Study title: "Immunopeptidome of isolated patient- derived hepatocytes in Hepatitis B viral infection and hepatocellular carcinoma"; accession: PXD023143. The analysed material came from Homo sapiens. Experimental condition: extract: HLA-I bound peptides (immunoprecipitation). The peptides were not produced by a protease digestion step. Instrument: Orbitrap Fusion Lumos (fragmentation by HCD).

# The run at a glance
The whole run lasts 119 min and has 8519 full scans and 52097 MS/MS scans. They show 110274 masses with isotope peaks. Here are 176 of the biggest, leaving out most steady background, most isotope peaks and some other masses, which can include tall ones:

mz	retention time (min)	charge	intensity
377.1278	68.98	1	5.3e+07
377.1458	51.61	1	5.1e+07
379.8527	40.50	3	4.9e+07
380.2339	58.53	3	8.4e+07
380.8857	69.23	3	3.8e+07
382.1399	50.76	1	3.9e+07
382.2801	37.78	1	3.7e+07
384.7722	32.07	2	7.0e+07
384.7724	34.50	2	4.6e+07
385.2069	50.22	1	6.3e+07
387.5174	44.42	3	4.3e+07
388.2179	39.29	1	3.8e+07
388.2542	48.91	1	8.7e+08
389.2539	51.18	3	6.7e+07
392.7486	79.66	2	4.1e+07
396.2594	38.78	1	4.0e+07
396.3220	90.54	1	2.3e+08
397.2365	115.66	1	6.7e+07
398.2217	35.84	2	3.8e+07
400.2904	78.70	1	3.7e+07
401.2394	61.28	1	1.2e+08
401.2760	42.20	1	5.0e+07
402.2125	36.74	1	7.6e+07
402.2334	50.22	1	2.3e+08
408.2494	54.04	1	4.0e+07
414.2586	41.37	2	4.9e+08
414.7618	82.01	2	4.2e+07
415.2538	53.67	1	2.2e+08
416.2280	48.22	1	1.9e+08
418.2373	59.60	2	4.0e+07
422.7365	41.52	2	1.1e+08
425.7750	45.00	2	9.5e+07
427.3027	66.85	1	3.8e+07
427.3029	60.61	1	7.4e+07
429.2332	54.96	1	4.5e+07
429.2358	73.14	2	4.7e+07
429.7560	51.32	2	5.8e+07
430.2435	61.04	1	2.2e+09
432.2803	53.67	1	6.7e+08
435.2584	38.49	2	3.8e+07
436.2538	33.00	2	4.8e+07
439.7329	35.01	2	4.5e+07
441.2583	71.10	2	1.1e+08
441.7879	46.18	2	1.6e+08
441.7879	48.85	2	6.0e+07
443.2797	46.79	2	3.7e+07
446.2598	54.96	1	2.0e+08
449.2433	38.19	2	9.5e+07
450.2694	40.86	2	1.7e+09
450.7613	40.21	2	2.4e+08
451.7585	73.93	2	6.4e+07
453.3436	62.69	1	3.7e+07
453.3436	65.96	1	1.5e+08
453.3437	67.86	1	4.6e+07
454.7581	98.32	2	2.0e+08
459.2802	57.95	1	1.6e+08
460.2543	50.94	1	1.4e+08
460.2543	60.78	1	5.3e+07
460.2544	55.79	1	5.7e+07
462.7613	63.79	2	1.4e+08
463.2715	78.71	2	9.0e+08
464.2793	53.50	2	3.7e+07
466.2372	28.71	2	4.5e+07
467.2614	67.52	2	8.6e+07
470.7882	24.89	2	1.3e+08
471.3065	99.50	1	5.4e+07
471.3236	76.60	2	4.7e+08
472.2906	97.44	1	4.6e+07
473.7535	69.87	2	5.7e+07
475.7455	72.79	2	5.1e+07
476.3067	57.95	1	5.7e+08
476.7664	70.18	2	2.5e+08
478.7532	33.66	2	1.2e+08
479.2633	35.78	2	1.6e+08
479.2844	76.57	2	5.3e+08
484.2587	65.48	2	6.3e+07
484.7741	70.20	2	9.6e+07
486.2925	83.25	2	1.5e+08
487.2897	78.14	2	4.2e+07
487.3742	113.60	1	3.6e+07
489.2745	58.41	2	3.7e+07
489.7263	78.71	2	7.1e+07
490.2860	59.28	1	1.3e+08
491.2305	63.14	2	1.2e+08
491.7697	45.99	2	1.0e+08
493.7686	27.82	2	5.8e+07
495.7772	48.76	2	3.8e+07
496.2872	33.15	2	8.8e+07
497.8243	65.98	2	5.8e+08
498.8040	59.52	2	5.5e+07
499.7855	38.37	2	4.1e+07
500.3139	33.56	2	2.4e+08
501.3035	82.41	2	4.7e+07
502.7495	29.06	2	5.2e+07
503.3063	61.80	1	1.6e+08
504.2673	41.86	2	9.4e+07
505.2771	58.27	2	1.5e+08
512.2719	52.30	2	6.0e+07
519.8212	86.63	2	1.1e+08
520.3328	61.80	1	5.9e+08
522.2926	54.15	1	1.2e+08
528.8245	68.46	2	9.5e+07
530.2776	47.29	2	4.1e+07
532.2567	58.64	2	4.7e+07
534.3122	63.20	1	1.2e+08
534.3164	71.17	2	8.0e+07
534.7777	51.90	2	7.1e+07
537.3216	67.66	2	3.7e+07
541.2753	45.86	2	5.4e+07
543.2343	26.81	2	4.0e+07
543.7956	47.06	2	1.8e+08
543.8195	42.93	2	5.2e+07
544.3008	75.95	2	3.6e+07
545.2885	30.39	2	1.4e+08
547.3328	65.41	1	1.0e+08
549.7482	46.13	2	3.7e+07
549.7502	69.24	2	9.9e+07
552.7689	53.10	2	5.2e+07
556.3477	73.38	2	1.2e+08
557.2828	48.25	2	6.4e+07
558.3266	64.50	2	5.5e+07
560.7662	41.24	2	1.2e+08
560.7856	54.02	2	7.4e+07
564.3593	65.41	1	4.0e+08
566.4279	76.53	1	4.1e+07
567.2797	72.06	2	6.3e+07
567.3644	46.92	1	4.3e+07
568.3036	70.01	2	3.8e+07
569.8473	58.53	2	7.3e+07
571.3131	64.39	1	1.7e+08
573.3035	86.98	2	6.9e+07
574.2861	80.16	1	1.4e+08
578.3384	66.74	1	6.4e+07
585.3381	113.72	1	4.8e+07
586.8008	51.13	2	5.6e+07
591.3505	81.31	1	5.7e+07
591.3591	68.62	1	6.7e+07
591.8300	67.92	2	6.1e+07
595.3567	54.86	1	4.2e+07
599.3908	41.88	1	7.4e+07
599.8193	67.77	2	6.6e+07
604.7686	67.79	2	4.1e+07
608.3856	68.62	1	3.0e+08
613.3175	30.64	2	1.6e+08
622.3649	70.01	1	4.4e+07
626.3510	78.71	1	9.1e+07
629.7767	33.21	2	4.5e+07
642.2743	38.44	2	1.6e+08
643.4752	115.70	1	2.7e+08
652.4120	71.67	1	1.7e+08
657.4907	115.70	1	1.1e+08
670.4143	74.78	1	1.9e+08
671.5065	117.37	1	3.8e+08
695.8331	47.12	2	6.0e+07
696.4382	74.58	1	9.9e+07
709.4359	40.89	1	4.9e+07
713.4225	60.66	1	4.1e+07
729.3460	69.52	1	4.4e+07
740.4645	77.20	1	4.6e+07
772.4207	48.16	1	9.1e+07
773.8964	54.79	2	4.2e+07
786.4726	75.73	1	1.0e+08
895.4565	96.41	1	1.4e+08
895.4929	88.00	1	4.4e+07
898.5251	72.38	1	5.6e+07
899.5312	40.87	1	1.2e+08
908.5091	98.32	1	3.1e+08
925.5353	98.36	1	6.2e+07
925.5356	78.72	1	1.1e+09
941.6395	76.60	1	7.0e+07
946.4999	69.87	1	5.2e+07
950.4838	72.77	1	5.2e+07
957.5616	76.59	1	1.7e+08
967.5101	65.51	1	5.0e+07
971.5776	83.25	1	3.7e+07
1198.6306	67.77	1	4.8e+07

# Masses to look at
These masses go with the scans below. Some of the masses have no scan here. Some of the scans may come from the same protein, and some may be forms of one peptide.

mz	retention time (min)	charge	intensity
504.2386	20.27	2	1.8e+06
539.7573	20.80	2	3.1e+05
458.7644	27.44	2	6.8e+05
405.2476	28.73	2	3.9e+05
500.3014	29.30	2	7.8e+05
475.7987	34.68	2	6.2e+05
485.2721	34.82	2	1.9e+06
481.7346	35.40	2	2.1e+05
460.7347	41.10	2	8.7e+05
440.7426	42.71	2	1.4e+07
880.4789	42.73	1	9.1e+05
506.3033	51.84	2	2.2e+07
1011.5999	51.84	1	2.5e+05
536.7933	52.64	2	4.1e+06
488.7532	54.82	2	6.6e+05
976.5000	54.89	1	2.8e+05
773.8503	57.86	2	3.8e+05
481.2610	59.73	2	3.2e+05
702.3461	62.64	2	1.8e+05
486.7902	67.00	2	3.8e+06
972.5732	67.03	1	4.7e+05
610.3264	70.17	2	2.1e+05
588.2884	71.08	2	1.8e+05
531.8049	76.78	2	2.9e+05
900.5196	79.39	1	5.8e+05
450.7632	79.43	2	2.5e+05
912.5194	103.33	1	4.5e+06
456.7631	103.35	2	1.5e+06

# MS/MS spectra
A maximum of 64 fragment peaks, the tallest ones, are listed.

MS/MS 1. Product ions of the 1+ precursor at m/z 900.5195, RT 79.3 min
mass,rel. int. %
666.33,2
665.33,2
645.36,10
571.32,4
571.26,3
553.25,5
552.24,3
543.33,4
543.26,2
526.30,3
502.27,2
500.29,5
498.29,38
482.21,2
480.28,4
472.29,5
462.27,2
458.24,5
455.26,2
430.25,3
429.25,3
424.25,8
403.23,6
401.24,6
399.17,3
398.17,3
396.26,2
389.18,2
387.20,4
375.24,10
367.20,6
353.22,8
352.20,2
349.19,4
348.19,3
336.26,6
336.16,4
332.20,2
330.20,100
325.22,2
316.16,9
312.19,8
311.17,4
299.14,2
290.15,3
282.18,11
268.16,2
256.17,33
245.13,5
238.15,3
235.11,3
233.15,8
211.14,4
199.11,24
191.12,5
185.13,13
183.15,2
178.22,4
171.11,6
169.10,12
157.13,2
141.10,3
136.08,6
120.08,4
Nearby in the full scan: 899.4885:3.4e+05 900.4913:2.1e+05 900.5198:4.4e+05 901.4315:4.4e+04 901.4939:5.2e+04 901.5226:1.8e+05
Peptide: IAAFPAPTI 99%
Explained peaks: 233.15: y(2) | 330.20: y(3) | 401.24: y(4) | 498.29: y(5) | 645.36: y(6) | 185.13: b(2) | 256.17: b(3) | 403.23: b(4) | 500.29: b(5) | 571.32: b(6) | 312.19: y(3)-H2O | 480.28: y(5)-H2O | 157.13: a(2) | 375.24: a(4) | 472.29: a(5) | 543.33: a(6) | 141.10: internal PA-CO | 169.10: internal PA | 171.11: internal PT-CO | 199.11: internal PT | 245.13: internal FP | 290.15: internal AAF | 316.16: internal AFP | 367.20: internal PAPT | 387.20: internal AAFP | 120.08: imm. F

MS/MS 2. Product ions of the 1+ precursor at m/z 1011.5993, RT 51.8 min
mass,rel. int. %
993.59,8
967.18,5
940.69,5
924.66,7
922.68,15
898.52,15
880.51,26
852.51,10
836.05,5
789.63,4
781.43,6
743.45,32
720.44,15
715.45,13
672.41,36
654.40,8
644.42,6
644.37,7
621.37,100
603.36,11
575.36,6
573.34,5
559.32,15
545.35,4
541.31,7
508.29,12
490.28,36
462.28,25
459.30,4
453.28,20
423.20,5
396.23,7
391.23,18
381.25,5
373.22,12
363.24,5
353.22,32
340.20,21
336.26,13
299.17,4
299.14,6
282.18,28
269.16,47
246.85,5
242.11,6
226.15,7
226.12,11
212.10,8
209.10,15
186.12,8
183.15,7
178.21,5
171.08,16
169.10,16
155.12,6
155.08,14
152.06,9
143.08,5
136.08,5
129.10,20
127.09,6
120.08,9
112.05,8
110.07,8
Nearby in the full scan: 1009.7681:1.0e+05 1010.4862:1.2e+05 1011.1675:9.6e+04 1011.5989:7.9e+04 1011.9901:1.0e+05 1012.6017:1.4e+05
Peptide: KYVPAIAHL 99%
Explained peaks: 269.16: y(2) | 340.20: y(3) | 453.28: y(4) | 621.37: y(6) | 720.44: y(7) | 391.23: b(3) | 559.32: b(5) | 672.41: b(6) | 743.45: b(7) | 880.51: b(8) | 541.31: b(5)-H2O | 654.40: b(6)-H2O | 363.24: a(3) | 715.45: a(7) | 852.51: a(8) | 993.59: p-H2O | 169.10: internal PA | 209.10: internal AH | 282.18: internal PAI | 353.22: internal PAIA | 381.25: internal VPAI | 490.28: internal PAIAH | 110.07: imm. H | 136.08: imm. Y

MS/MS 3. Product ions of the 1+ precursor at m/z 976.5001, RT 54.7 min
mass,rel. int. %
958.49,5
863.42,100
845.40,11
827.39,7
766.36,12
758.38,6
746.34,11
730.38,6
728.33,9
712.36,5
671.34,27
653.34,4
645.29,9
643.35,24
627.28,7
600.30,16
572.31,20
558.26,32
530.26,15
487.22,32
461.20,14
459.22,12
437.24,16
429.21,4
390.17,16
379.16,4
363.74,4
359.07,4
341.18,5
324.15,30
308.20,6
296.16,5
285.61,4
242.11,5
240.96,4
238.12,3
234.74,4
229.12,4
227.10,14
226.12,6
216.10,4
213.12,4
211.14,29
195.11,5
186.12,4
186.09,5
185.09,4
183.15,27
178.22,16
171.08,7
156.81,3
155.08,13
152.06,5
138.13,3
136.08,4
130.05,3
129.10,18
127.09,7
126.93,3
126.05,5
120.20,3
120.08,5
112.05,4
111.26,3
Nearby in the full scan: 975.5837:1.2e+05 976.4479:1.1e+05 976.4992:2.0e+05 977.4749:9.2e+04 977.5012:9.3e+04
Peptide: LPPEYASTV 99%
Explained peaks: 766.36: y(7) | 863.42: y(8) | 211.14: b(2) | 308.20: b(3) | 437.24: b(4) | 600.30: b(5) | 671.34: b(6) | 758.38: b(7) | 845.40: y(8)-H2O | 183.15: a(2) | 572.31: a(5) | 643.35: a(6) | 730.38: a(7) | 958.49: p-H2O | 324.15: internal PPE | 390.17: internal PEY | 461.20: internal PEYA | 487.22: internal PPEY | 558.26: internal PPEYA | 645.29: internal PPEYAS | 136.08: imm. Y

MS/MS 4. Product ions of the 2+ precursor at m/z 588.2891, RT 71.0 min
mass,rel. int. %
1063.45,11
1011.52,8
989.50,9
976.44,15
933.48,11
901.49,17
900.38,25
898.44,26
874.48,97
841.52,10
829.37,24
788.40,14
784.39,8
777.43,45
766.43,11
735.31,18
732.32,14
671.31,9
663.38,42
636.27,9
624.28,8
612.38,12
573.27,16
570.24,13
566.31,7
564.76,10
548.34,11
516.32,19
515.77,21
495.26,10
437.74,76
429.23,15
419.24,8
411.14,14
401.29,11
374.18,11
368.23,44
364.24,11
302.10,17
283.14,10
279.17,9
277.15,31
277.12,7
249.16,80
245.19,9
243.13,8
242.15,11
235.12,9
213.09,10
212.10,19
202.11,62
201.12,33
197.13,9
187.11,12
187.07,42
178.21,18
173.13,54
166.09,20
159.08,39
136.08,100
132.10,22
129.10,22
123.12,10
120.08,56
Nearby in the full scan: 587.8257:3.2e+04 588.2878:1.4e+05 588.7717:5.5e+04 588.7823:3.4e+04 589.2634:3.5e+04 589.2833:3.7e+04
Peptide: DADPNFDRLI 99%
Explained peaks: 132.10: y(1) | 245.19: y(2) | 401.29: y(3) | 516.32: y(4) | 663.38: y(5) | 777.43: y(6) | 874.48: y(7) | 437.74: y(7) 2+ | 989.50: y(8) | 495.26: y(8) 2+ | 187.07: b(2) | 302.10: b(3) | 429.23: y(7)-NH3 2+ | 159.08: a(2) | 120.08: imm. F

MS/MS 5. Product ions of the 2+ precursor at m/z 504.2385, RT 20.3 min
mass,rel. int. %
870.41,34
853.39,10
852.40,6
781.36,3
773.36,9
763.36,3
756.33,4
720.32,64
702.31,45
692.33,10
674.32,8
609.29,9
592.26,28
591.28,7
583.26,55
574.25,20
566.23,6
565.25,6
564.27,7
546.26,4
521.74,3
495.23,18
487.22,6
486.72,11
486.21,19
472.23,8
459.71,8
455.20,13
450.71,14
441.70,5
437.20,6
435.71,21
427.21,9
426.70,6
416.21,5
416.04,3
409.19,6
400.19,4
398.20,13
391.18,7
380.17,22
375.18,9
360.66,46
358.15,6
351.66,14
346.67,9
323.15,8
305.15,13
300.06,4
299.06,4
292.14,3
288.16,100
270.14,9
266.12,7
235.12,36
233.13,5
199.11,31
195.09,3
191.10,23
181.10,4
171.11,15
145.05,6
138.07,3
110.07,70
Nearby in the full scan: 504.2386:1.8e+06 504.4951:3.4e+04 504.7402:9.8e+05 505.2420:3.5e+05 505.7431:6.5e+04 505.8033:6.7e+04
Peptide: HPYGHQPTA 99%
Explained peaks: 191.10: y(2) | 288.16: y(3) | 416.21: y(4) | 773.36: y(7) | 870.41: y(8) | 435.71: y(8) 2+ | 235.12: b(2) | 455.20: b(4) | 592.26: b(5) | 720.32: b(6) | 360.66: b(6) 2+ | 409.19: b(7) 2+ | 459.71: b(8) 2+ | 270.14: y(3)-H2O | 398.20: y(4)-H2O | 756.33: y(7)-NH3 | 852.40: y(8)-H2O | 853.39: y(8)-NH3 | 426.70: y(8)-H2O 2+ | 380.17: b(3)-H2O | 574.25: b(5)-H2O | 702.31: b(6)-H2O | 351.66: b(6)-H2O 2+ | 400.19: b(7)-H2O 2+ | 450.71: b(8)-H2O 2+ | 427.21: a(4) | 564.27: a(5) | 692.33: a(6) | 495.23: p-H2O 2+ | 171.11: internal PT-CO | 181.10: internal PT-H2O | 195.09: internal GH | 199.11: internal PT | 266.12: internal HQ | 323.15: internal GHQ | 358.15: internal YGH | 486.21: internal YGHQ | 583.26: internal PYGHQ | 110.07: imm. H

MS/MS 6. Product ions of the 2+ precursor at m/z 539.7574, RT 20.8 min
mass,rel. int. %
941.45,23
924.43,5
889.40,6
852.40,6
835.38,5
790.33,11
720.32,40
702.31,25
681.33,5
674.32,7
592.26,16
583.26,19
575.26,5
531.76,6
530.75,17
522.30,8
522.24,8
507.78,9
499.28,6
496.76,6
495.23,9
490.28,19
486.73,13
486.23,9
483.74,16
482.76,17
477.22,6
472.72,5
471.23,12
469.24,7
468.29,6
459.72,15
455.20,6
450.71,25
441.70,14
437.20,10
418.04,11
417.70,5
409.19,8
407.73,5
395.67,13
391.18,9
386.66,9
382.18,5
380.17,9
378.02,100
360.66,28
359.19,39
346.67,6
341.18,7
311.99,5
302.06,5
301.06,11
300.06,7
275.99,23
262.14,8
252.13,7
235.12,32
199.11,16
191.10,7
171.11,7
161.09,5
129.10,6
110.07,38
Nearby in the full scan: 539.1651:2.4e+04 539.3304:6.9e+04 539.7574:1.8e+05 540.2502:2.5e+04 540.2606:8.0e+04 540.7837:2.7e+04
Against scan 5, the neutral mass is about 71.04 Da heavier. Recurring here: scan 5's b(2), b(4), b(5), b(6), b(6) 2+, b(7) 2+ and b(8) 2+. Shifted by that mass, divided by the ion's charge: that scan's y(2) to 262.14 (y(3) here), y(3) to 359.19 (y(4) here), y(8) to 941.45 (y(9) here), y(8) 2+ to 471.23 (y(9) 2+ here).
Peptide: HPYGHQPTAA 99%
Explained peaks: 161.09: y(2) | 262.14: y(3) | 359.19: y(4) | 681.33: y(7) | 941.45: y(9) | 471.23: y(9) 2+ | 235.12: b(2) | 455.20: b(4) | 592.26: b(5) | 720.32: b(6) | 360.66: b(6) 2+ | 409.19: b(7) 2+ | 459.72: b(8) 2+ | 495.23: b(9) 2+ | 341.18: y(4)-H2O | 469.24: y(5)-H2O | 924.43: y(9)-NH3 | 380.17: b(3)-H2O | 702.31: b(6)-H2O | 450.71: b(8)-H2O 2+ | 486.23: b(9)-H2O 2+ | 530.75: p-H2O 2+ | 171.11: internal PT-CO | 199.11: internal PT | 583.26: internal PYGHQ | 110.07: imm. H

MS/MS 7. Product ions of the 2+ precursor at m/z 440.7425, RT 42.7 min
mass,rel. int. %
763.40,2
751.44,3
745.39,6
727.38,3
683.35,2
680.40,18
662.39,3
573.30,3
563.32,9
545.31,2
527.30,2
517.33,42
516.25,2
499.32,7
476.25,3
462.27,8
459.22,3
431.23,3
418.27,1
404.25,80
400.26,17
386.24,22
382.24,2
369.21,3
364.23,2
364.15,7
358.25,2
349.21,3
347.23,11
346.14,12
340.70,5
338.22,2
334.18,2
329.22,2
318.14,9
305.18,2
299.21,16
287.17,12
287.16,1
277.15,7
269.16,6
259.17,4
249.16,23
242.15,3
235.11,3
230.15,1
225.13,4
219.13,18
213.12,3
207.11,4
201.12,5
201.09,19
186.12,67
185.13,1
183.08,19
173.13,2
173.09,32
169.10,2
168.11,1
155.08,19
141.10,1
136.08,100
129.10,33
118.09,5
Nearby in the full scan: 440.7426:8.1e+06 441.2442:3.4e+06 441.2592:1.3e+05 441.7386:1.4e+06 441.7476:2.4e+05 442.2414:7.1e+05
Peptide: EAYLGKTV 99%
Explained peaks: 118.09: y(1) | 219.13: y(2) | 347.23: y(3) | 404.25: y(4) | 517.33: y(5) | 259.17: y(5) 2+ | 680.40: y(6) | 340.70: y(6) 2+ | 751.44: y(7) | 201.09: b(2) | 364.15: b(3) | 763.40: b(7) | 201.12: y(2)-H2O | 329.22: y(3)-H2O | 386.24: y(4)-H2O | 499.32: y(5)-H2O | 662.39: y(6)-H2O | 183.08: b(2)-H2O | 346.14: b(3)-H2O | 459.22: b(4)-H2O | 516.25: b(5)-H2O | 745.39: b(7)-H2O | 173.09: a(2) | 186.12: internal GK | 207.11: internal AY-CO | 230.15: internal KT | 235.11: internal AY | 249.16: internal YL-CO | 269.16: internal GKT-H2O | 277.15: internal YL | 287.17: internal GKT | 299.21: internal LGK | 334.18: internal YLG | 400.26: internal LGKT | 462.27: internal YLGK | 136.08: imm. Y

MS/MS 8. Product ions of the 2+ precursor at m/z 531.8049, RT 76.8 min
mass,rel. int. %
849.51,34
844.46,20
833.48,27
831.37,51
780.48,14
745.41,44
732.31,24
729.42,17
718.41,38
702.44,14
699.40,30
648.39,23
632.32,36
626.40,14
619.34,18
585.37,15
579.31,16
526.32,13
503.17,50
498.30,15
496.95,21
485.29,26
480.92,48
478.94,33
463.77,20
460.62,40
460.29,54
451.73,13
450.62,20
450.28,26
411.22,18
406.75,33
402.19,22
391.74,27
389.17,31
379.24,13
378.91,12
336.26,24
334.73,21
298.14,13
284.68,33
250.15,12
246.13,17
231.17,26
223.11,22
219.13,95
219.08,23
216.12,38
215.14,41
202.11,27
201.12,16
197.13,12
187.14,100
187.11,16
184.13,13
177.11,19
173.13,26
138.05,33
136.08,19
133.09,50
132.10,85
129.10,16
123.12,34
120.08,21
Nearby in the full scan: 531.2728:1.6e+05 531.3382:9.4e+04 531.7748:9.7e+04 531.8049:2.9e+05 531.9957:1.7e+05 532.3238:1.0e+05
Peptide: AM[Oxidation]WKVIVSL 99%
Explained peaks: 132.10: y(1) | 219.13: y(2) | 219.08: b(2) | 632.32: b(5) | 745.41: b(6) | 201.12: y(2)-H2O | 780.48: b(7)-CH4SO

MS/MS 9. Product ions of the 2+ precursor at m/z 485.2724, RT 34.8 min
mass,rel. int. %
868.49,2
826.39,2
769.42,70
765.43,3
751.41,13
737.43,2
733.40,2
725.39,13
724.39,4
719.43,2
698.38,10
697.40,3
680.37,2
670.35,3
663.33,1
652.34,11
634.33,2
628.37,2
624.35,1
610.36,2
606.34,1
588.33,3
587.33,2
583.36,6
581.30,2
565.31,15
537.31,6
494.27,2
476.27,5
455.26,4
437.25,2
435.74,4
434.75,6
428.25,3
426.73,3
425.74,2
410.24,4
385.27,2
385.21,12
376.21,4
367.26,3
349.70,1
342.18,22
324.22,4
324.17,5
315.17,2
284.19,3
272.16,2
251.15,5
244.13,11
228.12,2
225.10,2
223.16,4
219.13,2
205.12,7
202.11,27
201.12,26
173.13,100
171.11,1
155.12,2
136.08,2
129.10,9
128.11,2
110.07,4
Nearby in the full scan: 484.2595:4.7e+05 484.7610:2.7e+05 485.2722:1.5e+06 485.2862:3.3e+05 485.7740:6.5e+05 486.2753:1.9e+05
Peptide: TVADKIHSV 99%
Explained peaks: 205.12: y(2) | 342.18: y(3) | 455.26: y(4) | 583.36: y(5) | 698.38: y(6) | 349.70: y(6) 2+ | 769.42: y(7) | 385.21: y(7) 2+ | 868.49: y(8) | 434.75: y(8) 2+ | 201.12: b(2) | 272.16: b(3) | 628.37: b(6) | 765.43: b(7) | 426.73: b(8) 2+ | 324.17: y(3)-H2O | 437.25: y(4)-H2O | 680.37: y(6)-H2O | 751.41: y(7)-H2O | 376.21: y(7)-H2O 2+ | 425.74: y(8)-H2O 2+ | 610.36: b(6)-H2O | 173.13: a(2) | 737.43: a(7) | 476.27: p-H2O 2+ | 171.11: internal VA | 223.16: internal IH-CO | 225.10: internal HS | 244.13: internal DK | 251.15: internal IH | 315.17: internal ADK | 428.25: internal ADKI | 494.27: internal DKIH | 110.07: imm. H

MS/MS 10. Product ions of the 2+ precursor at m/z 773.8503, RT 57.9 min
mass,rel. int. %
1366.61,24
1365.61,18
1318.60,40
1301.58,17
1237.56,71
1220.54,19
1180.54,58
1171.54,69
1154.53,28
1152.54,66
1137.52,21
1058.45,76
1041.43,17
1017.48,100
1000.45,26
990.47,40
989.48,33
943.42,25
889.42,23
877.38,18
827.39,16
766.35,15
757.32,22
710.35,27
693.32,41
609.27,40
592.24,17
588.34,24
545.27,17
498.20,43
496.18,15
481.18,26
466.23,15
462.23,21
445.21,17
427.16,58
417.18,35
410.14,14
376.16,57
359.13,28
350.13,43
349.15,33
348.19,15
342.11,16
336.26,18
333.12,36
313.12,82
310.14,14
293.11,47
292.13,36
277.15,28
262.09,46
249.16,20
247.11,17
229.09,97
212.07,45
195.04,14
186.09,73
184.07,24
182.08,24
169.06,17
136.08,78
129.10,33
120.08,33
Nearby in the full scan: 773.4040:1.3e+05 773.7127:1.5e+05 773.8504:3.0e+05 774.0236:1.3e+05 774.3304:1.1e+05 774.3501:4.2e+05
Peptide: NNFLDREQYGQY 99%
Explained peaks: 182.08: y(1) | 310.14: y(2) | 943.42: y(7) | 1058.45: y(8) | 1171.54: y(9) | 1318.60: y(10) | 229.09: b(2) | 376.16: b(3) | 889.42: b(7) | 445.21: b(7) 2+ | 1017.48: b(8) | 1180.54: b(9) | 1237.56: b(10) | 1365.61: b(11) | 292.13: y(2)-H2O | 293.11: y(2)-NH3 | 349.15: y(3)-H2O | 350.13: y(3)-NH3 | 1041.43: y(8)-NH3 | 1301.58: y(10)-NH3 | 212.07: b(2)-NH3 | 359.13: b(3)-NH3 | 1000.45: b(8)-NH3 | 1220.54: b(10)-NH3 | 989.48: a(8) | 1152.54: a(9) | 186.09: internal GQ | 120.08: imm. F | 136.08: imm. Y | 1366.61: b(11) isotope

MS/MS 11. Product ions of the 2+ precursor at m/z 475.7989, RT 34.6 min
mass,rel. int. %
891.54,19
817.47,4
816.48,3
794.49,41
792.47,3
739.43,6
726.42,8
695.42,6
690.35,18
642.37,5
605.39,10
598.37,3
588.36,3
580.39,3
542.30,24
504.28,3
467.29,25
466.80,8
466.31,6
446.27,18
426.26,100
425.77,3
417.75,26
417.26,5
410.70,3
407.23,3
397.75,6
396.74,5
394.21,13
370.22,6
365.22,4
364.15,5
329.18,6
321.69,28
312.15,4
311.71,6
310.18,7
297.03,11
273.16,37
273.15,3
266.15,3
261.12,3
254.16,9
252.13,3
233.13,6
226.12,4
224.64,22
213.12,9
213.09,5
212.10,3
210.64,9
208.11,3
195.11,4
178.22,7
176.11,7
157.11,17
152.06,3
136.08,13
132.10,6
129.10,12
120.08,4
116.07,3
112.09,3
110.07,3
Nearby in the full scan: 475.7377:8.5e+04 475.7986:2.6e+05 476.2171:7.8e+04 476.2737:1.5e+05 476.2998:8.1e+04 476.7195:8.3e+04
Peptide: RPVIRPNV 90%
Explained peaks: 329.18: y(3) | 598.37: y(5) | 794.49: y(7) | 397.75: y(7) 2+ | 254.16: b(2) | 466.31: b(4) | 311.71: b(5) 2+ | 417.26: b(7) 2+ | 312.15: y(3)-NH3 | 605.39: b(5)-NH3 | 816.48: b(7)-NH3 | 466.80: p-H2O 2+ | 467.29: p-NH3 2+ | 112.09: imm. R-NH3

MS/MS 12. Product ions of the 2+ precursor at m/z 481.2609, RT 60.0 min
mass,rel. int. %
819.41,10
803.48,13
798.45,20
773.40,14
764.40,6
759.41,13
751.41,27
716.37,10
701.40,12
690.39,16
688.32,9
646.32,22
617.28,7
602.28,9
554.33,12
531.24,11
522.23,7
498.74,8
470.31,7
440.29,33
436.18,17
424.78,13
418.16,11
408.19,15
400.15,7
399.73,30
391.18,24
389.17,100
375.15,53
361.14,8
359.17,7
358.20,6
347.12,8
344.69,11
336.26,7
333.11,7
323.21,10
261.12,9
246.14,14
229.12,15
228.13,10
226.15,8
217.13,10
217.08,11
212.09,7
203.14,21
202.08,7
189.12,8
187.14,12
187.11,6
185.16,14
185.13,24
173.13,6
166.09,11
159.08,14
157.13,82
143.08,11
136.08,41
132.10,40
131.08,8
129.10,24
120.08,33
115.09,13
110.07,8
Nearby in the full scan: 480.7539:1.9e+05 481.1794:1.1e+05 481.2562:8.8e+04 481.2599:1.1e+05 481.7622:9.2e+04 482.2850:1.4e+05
Peptide: YPFNPPKV 95%
Explained peaks: 440.29: y(4) | 554.33: y(5) | 701.40: y(6) | 798.45: y(7) | 399.73: y(7) 2+ | 261.12: b(2) | 408.19: b(3) | 522.23: b(4) | 120.08: imm. F | 136.08: imm. Y

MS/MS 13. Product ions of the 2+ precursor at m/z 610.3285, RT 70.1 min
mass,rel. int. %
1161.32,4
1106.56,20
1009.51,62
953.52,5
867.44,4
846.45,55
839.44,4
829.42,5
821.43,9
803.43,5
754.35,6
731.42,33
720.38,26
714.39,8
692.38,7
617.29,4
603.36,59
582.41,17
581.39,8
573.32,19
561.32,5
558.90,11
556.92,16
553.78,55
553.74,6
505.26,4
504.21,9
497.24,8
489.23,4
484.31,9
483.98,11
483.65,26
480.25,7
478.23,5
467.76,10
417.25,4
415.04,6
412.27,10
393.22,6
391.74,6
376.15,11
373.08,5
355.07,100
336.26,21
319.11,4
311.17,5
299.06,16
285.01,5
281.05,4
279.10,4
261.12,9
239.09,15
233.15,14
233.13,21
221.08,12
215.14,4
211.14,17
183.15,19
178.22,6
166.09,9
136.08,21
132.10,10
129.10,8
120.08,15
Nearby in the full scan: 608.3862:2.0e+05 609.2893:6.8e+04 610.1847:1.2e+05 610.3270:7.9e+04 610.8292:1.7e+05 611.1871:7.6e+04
Peptide: LPYDQPLRAF 99%
Explained peaks: 166.09: y(1) | 393.22: y(3) | 603.36: y(5) | 731.42: y(6) | 846.45: y(7) | 1009.51: y(8) | 505.26: y(8) 2+ | 1106.56: y(9) | 553.78: y(9) 2+ | 211.14: b(2) | 489.23: b(4) | 617.29: b(5) | 714.39: y(6)-NH3 | 829.42: y(7)-NH3 | 183.15: a(2) | 233.13: internal PY-CO | 261.12: internal PY | 279.10: internal YD | 376.15: internal PYD | 504.21: internal PYDQ | 120.08: imm. F | 136.08: imm. Y

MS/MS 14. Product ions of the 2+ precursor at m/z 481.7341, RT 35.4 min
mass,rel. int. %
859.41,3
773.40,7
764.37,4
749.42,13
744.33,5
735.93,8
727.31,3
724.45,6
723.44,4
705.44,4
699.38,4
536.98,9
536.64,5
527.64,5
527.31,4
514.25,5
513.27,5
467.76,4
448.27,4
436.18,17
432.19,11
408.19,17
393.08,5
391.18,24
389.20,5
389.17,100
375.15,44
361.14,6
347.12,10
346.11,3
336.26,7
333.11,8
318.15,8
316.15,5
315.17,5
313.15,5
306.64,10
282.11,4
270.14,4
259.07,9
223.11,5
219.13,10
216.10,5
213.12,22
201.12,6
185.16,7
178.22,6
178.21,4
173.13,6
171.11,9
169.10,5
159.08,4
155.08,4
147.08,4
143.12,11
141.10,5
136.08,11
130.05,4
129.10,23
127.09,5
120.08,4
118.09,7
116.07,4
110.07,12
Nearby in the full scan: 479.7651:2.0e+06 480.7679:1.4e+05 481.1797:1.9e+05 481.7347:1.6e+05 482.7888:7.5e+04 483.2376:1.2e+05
Peptide: VAM[Oxidation]NPTNTV 99%
Explained peaks: 118.09: y(1) | 219.13: y(2) | 171.11: b(2) | 318.15: b(3) | 432.19: b(4) | 744.33: b(7) | 201.12: y(2)-H2O | 315.17: y(3)-H2O | 316.15: y(3)-NH3 | 513.27: y(5)-H2O | 514.25: y(5)-NH3 | 727.31: b(7)-NH3 | 143.12: a(2)

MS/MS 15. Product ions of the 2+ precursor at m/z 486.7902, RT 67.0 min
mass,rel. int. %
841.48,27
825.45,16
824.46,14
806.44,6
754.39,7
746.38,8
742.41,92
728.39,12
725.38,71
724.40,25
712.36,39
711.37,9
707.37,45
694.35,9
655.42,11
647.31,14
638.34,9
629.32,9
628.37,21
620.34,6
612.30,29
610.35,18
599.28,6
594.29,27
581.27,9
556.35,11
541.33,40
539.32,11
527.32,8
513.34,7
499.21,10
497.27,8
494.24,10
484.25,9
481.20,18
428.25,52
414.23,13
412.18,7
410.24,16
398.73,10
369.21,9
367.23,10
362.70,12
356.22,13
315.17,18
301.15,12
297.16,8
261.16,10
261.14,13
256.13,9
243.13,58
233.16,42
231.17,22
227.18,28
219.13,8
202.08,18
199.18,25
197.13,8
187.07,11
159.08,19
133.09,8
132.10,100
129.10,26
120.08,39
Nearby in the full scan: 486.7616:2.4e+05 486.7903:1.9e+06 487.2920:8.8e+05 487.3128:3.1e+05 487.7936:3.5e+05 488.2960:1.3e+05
Peptide: DAKILSNVI 99%
Explained peaks: 132.10: y(1) | 231.17: y(2) | 187.07: b(2) | 315.17: b(3) | 428.25: b(4) | 541.33: b(5) | 628.37: b(6) | 742.41: b(7) | 841.48: b(8) | 414.23: y(4)-H2O | 527.32: y(5)-H2O | 297.16: b(3)-H2O | 410.24: b(4)-H2O | 610.35: b(6)-H2O | 724.40: b(7)-H2O | 725.38: b(7)-NH3 | 362.70: b(7)-H2O 2+ | 159.08: a(2) | 513.34: a(5) | 199.18: internal IL-CO | 202.08: internal SN | 227.18: internal IL | 301.15: internal SNV

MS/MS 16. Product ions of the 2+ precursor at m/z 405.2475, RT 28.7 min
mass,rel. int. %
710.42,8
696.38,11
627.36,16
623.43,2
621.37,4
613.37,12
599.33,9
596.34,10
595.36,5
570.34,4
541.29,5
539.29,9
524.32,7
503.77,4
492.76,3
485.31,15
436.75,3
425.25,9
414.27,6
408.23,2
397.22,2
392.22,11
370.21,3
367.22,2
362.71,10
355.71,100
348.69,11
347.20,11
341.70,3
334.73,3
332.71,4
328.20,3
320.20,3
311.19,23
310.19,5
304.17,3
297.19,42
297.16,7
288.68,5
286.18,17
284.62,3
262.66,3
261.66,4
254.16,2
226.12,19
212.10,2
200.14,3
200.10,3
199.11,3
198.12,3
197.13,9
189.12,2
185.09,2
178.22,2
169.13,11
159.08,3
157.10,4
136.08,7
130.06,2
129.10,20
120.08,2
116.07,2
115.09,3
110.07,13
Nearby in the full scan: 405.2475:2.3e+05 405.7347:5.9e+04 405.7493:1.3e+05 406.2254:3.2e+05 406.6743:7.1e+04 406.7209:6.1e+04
Peptide: VPQAKPVA 99%
Explained peaks: 189.12: y(2) | 286.18: y(3) | 414.27: y(4) | 485.31: y(5) | 613.37: y(6) | 710.42: y(7) | 355.71: y(7) 2+ | 197.13: b(2) | 524.32: b(5) | 262.66: b(5) 2+ | 621.37: b(6) | 311.19: b(6) 2+ | 596.34: y(6)-NH3 | 347.20: y(7)-NH3 2+ | 169.13: a(2) | 297.19: a(3) | 198.12: internal PQ-CO | 200.10: internal QA | 200.14: internal AK | 226.12: internal PQ | 297.16: internal PQA | 328.20: internal QAK | 425.25: internal PQAK

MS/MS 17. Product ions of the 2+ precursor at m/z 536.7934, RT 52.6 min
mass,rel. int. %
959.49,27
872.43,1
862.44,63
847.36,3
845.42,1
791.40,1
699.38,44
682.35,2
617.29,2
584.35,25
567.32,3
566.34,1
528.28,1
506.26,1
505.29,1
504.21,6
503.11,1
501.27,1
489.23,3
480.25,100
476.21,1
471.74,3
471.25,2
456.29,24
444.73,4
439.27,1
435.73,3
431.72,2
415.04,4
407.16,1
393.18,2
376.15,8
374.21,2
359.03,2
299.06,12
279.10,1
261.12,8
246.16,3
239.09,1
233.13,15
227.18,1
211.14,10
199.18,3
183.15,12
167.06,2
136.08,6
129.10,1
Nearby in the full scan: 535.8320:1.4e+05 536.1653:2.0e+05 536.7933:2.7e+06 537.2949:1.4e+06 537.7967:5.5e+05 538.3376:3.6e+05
Relative to scan 13, the neutral mass is about 147.07 Da lighter. Recurring here: that scan's b(2), b(4) and b(5). Moved by the same mass: scan 13's y(3) to 246.16 (y(2) here), y(5) to 456.29 (y(4) here), y(6) to 584.35 (y(5) here), y(7) to 699.38 (y(6) here), y(8) to 862.44 (y(7) here).
Peptide: LPYDQPLRA 99%
Explained peaks: 246.16: y(2) | 456.29: y(4) | 584.35: y(5) | 699.38: y(6) | 862.44: y(7) | 431.72: y(7) 2+ | 959.49: y(8) | 480.25: y(8) 2+ | 211.14: b(2) | 374.21: b(3) | 489.23: b(4) | 617.29: b(5) | 439.27: y(4)-NH3 | 567.32: y(5)-NH3 | 682.35: y(6)-NH3 | 845.42: y(7)-NH3 | 471.25: y(8)-H2O 2+ | 471.74: y(8)-NH3 2+ | 183.15: a(2) | 528.28: p-NH3 2+ | 233.13: internal PY-CO | 261.12: internal PY | 279.10: internal YD | 376.15: internal PYD | 407.16: internal YDQ | 504.21: internal PYDQ | 136.08: imm. Y

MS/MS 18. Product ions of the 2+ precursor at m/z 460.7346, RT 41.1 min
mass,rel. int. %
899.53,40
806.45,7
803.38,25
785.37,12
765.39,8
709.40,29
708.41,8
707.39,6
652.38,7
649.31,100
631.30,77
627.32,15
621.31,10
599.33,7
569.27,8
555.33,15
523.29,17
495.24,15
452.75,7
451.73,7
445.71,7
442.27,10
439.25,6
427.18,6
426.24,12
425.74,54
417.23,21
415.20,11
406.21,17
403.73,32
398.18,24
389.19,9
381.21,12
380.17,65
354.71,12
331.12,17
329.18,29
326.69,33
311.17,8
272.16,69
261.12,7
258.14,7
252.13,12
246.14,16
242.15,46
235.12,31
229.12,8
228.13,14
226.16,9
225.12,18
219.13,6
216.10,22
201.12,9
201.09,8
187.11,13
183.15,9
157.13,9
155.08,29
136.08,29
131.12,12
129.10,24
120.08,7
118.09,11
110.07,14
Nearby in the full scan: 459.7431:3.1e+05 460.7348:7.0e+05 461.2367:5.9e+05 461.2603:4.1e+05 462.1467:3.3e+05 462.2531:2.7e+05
Peptide: HPYPPGPGV 99%
Explained peaks: 118.09: y(1) | 272.16: y(3) | 329.18: y(4) | 426.24: y(5) | 523.29: y(6) | 235.12: b(2) | 398.18: b(3) | 495.24: b(4) | 649.31: b(6) | 803.38: b(8) | 311.17: y(4)-H2O | 380.17: b(3)-H2O | 631.30: b(6)-H2O | 785.37: b(8)-H2O | 621.31: a(6) | 451.73: p-H2O 2+ | 155.08: internal PG | 252.13: internal PPG | 261.12: internal PY | 406.21: internal PPGPG | 415.20: internal YPPG | 110.07: imm. H | 136.08: imm. Y

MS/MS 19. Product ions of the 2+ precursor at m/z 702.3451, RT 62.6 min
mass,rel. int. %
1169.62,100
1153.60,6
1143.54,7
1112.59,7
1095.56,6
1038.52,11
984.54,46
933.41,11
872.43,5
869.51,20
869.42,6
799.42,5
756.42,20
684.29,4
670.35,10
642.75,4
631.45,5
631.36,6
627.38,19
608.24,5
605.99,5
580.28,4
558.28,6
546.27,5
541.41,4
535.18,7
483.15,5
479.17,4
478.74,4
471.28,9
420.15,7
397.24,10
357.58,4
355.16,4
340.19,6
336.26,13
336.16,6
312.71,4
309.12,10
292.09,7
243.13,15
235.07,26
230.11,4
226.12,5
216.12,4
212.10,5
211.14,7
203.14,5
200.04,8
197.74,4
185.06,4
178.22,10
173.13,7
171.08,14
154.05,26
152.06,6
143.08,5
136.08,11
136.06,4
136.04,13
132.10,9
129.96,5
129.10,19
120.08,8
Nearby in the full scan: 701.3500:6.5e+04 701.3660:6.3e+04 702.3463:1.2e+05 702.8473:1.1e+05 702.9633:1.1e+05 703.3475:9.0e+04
Peptide: SM[Oxidation]GQDLERPLEL 99%
Explained peaks: 132.10: y(1) | 471.28: y(4) | 627.38: y(5) | 756.42: y(6) | 869.51: y(7) | 984.54: y(8) | 1112.59: y(9) | 1169.62: y(10) | 235.07: b(2) | 292.09: b(3) | 420.15: b(4) | 535.18: b(5) | 933.41: b(8) | 1143.54: b(10) | 243.13: y(2)-H2O | 1095.56: y(9)-NH3 | 171.08: b(2)-CH4SO | 670.35: p-CH4SO 2+ | 211.14: internal PL | 340.19: internal PLE

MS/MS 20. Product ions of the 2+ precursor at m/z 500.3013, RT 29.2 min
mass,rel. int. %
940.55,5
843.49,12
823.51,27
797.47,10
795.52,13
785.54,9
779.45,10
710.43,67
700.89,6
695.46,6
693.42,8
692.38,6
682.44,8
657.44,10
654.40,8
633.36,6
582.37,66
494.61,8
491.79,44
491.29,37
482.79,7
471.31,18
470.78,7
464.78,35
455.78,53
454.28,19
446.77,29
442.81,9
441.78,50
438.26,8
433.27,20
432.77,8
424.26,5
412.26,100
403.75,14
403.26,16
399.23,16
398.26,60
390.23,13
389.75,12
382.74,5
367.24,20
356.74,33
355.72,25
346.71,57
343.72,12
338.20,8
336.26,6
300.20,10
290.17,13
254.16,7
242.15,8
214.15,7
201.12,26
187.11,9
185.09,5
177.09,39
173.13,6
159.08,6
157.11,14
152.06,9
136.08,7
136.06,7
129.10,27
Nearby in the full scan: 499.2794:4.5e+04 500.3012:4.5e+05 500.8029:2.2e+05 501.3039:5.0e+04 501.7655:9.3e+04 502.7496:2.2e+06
Peptide: RPLSKQLSA 99%
Explained peaks: 177.09: y(2) | 290.17: y(3) | 843.49: y(8) | 254.16: b(2) | 367.24: b(3) | 454.28: b(4) | 582.37: b(5) | 710.43: b(6) | 355.72: b(6) 2+ | 823.51: b(7) | 412.26: b(7) 2+ | 455.78: b(8) 2+ | 159.08: y(2)-H2O | 346.71: b(6)-H2O 2+ | 403.26: b(7)-H2O 2+ | 403.75: b(7)-NH3 2+ | 446.77: b(8)-H2O 2+ | 682.44: a(6) | 795.52: a(7) | 491.29: p-H2O 2+ | 491.79: p-NH3 2+ | 173.13: internal LS-CO | 201.12: internal LS | 214.15: internal QL-CO | 242.15: internal QL

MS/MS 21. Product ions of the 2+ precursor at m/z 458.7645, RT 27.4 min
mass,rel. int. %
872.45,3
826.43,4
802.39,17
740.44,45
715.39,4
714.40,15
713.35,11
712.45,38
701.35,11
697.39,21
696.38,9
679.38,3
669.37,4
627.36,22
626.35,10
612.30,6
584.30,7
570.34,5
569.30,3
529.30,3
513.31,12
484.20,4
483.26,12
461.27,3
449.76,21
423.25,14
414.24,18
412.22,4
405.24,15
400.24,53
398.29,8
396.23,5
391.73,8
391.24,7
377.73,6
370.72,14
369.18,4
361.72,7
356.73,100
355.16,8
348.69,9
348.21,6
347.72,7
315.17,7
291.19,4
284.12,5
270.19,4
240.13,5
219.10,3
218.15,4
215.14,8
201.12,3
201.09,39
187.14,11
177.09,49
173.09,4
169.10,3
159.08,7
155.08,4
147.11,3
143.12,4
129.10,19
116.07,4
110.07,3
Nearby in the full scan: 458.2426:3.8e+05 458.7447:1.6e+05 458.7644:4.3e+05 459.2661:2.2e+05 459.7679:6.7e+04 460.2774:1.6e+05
Peptide: RLKDGGLSA 99%
Explained peaks: 177.09: y(2) | 270.19: b(2) | 398.29: b(3) | 513.31: b(4) | 570.34: b(5) | 627.36: b(6) | 740.44: b(7) | 370.72: b(7) 2+ | 414.24: b(8) 2+ | 159.08: y(2)-H2O | 315.17: y(7)-H2O 2+ | 361.72: b(7)-H2O 2+ | 405.24: b(8)-H2O 2+ | 712.45: a(7) | 449.76: p-H2O 2+

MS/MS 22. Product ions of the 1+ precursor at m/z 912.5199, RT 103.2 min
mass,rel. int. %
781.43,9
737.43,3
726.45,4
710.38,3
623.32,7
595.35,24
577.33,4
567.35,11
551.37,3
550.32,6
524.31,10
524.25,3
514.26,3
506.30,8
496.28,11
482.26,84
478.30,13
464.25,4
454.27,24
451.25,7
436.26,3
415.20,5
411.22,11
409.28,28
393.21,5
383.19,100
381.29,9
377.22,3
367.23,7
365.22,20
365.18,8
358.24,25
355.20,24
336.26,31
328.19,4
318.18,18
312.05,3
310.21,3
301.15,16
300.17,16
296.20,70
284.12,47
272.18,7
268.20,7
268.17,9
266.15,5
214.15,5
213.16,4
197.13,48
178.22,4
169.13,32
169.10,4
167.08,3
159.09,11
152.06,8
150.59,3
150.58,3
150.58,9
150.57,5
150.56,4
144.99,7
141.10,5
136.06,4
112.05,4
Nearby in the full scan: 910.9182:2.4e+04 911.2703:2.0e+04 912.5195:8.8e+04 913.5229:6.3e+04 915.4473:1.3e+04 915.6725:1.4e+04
Peptide: DAPVVLWL 99%
Explained peaks: 318.18: y(2) | 726.45: y(6) | 284.12: b(3) | 383.19: b(4) | 482.26: b(5) | 595.35: b(6) | 781.43: b(7) | 300.17: y(2)-H2O | 365.18: b(4)-H2O | 464.25: b(5)-H2O | 577.33: b(6)-H2O | 355.20: a(4) | 454.27: a(5) | 268.17: internal APV | 296.20: internal PVV | 367.23: internal APVV | 409.28: internal PVVL | 159.09: imm. W

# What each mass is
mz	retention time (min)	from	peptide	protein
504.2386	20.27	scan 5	HPYGHQPTA	SIK3
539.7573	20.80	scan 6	HPYGHQPTAA	SIK3
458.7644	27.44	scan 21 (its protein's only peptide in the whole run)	RLKDGGLSA	SETD1B (rests on one peptide)
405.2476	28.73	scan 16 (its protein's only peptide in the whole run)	VPQAKPVA	CCDC12 (rests on one peptide)
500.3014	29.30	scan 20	RPLSKQLSA	SIK3
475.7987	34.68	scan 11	RPVIRPNV	DUSP14
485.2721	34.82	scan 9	TVADKIHSV	DUSP14
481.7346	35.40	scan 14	VAM[Oxidation]NPTNTV	HSPA8
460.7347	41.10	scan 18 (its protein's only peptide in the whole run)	HPYPPGPGV	PLRG1 (rests on one peptide)
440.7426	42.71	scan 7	EAYLGKTV	HSPA8
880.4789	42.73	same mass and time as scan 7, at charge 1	EAYLGKTV	HSPA8
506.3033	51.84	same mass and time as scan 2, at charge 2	KYVPAIAHL	CPVL
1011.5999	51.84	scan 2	KYVPAIAHL	CPVL
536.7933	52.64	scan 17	LPYDQPLRA	CPVL
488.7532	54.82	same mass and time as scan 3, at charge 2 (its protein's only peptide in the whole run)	LPPEYASTV	TAF7 (rests on one peptide)
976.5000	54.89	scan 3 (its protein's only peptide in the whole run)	LPPEYASTV	TAF7 (rests on one peptide)
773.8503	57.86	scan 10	NNFLDREQYGQY	DSG1, a contaminant
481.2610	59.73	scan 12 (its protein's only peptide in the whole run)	YPFNPPKV	UBE2K (rests on one peptide)
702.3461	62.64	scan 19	SM[Oxidation]GQDLERPLEL	DSG1, a contaminant
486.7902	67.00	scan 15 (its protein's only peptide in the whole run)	DAKILSNVI	DENND4A (rests on one peptide)
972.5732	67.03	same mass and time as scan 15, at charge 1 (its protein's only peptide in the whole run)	DAKILSNVI	DENND4A (rests on one peptide)
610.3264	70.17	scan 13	LPYDQPLRAF	CPVL
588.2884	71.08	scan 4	DADPNFDRLI	SIK3
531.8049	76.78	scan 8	AM[Oxidation]WKVIVSL	CPVL
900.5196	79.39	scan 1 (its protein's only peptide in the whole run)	IAAFPAPTI	ECHDC2 (rests on one peptide)
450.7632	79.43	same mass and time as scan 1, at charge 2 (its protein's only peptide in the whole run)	IAAFPAPTI	ECHDC2 (rests on one peptide)
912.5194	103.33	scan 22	DAPVVLWL	CPVL
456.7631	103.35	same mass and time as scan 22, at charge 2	DAPVVLWL	CPVL

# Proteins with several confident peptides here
- Scans 2, 8, 13, 17 and 22: 5 peptides of Probable serine carboxypeptidase CPVL (CPVL, Q9H3G5). These scans cover residues 4-12, 101-108, 208-216 and 450-459 of its 476 residues.
- Scans 4, 5, 6 and 20: 4 peptides of Serine/threonine-protein kinase SIK3 (SIK3, Q9Y2K2). These scans cover residues 321-330, 859-867 and 1152-1161 of its 1321 residues.
- Scans 7 and 14: 2 peptides of Heat shock cognate 71 kDa protein (HSPA8, P11142). These scans cover residues 59-67 and 132-139 of its 646 residues.
- Scans 9 and 11: 2 peptides of Dual specificity protein phosphatase 14 (DUSP14, O95147). These scans cover residues 92-100 and 145-152 of its 198 residues.
- Scans 10 and 19: 2 peptides of Desmoglein-1 (DSG1, Q02413), a common contaminant. These scans cover residues 132-143 and 222-233 of its 1049 residues.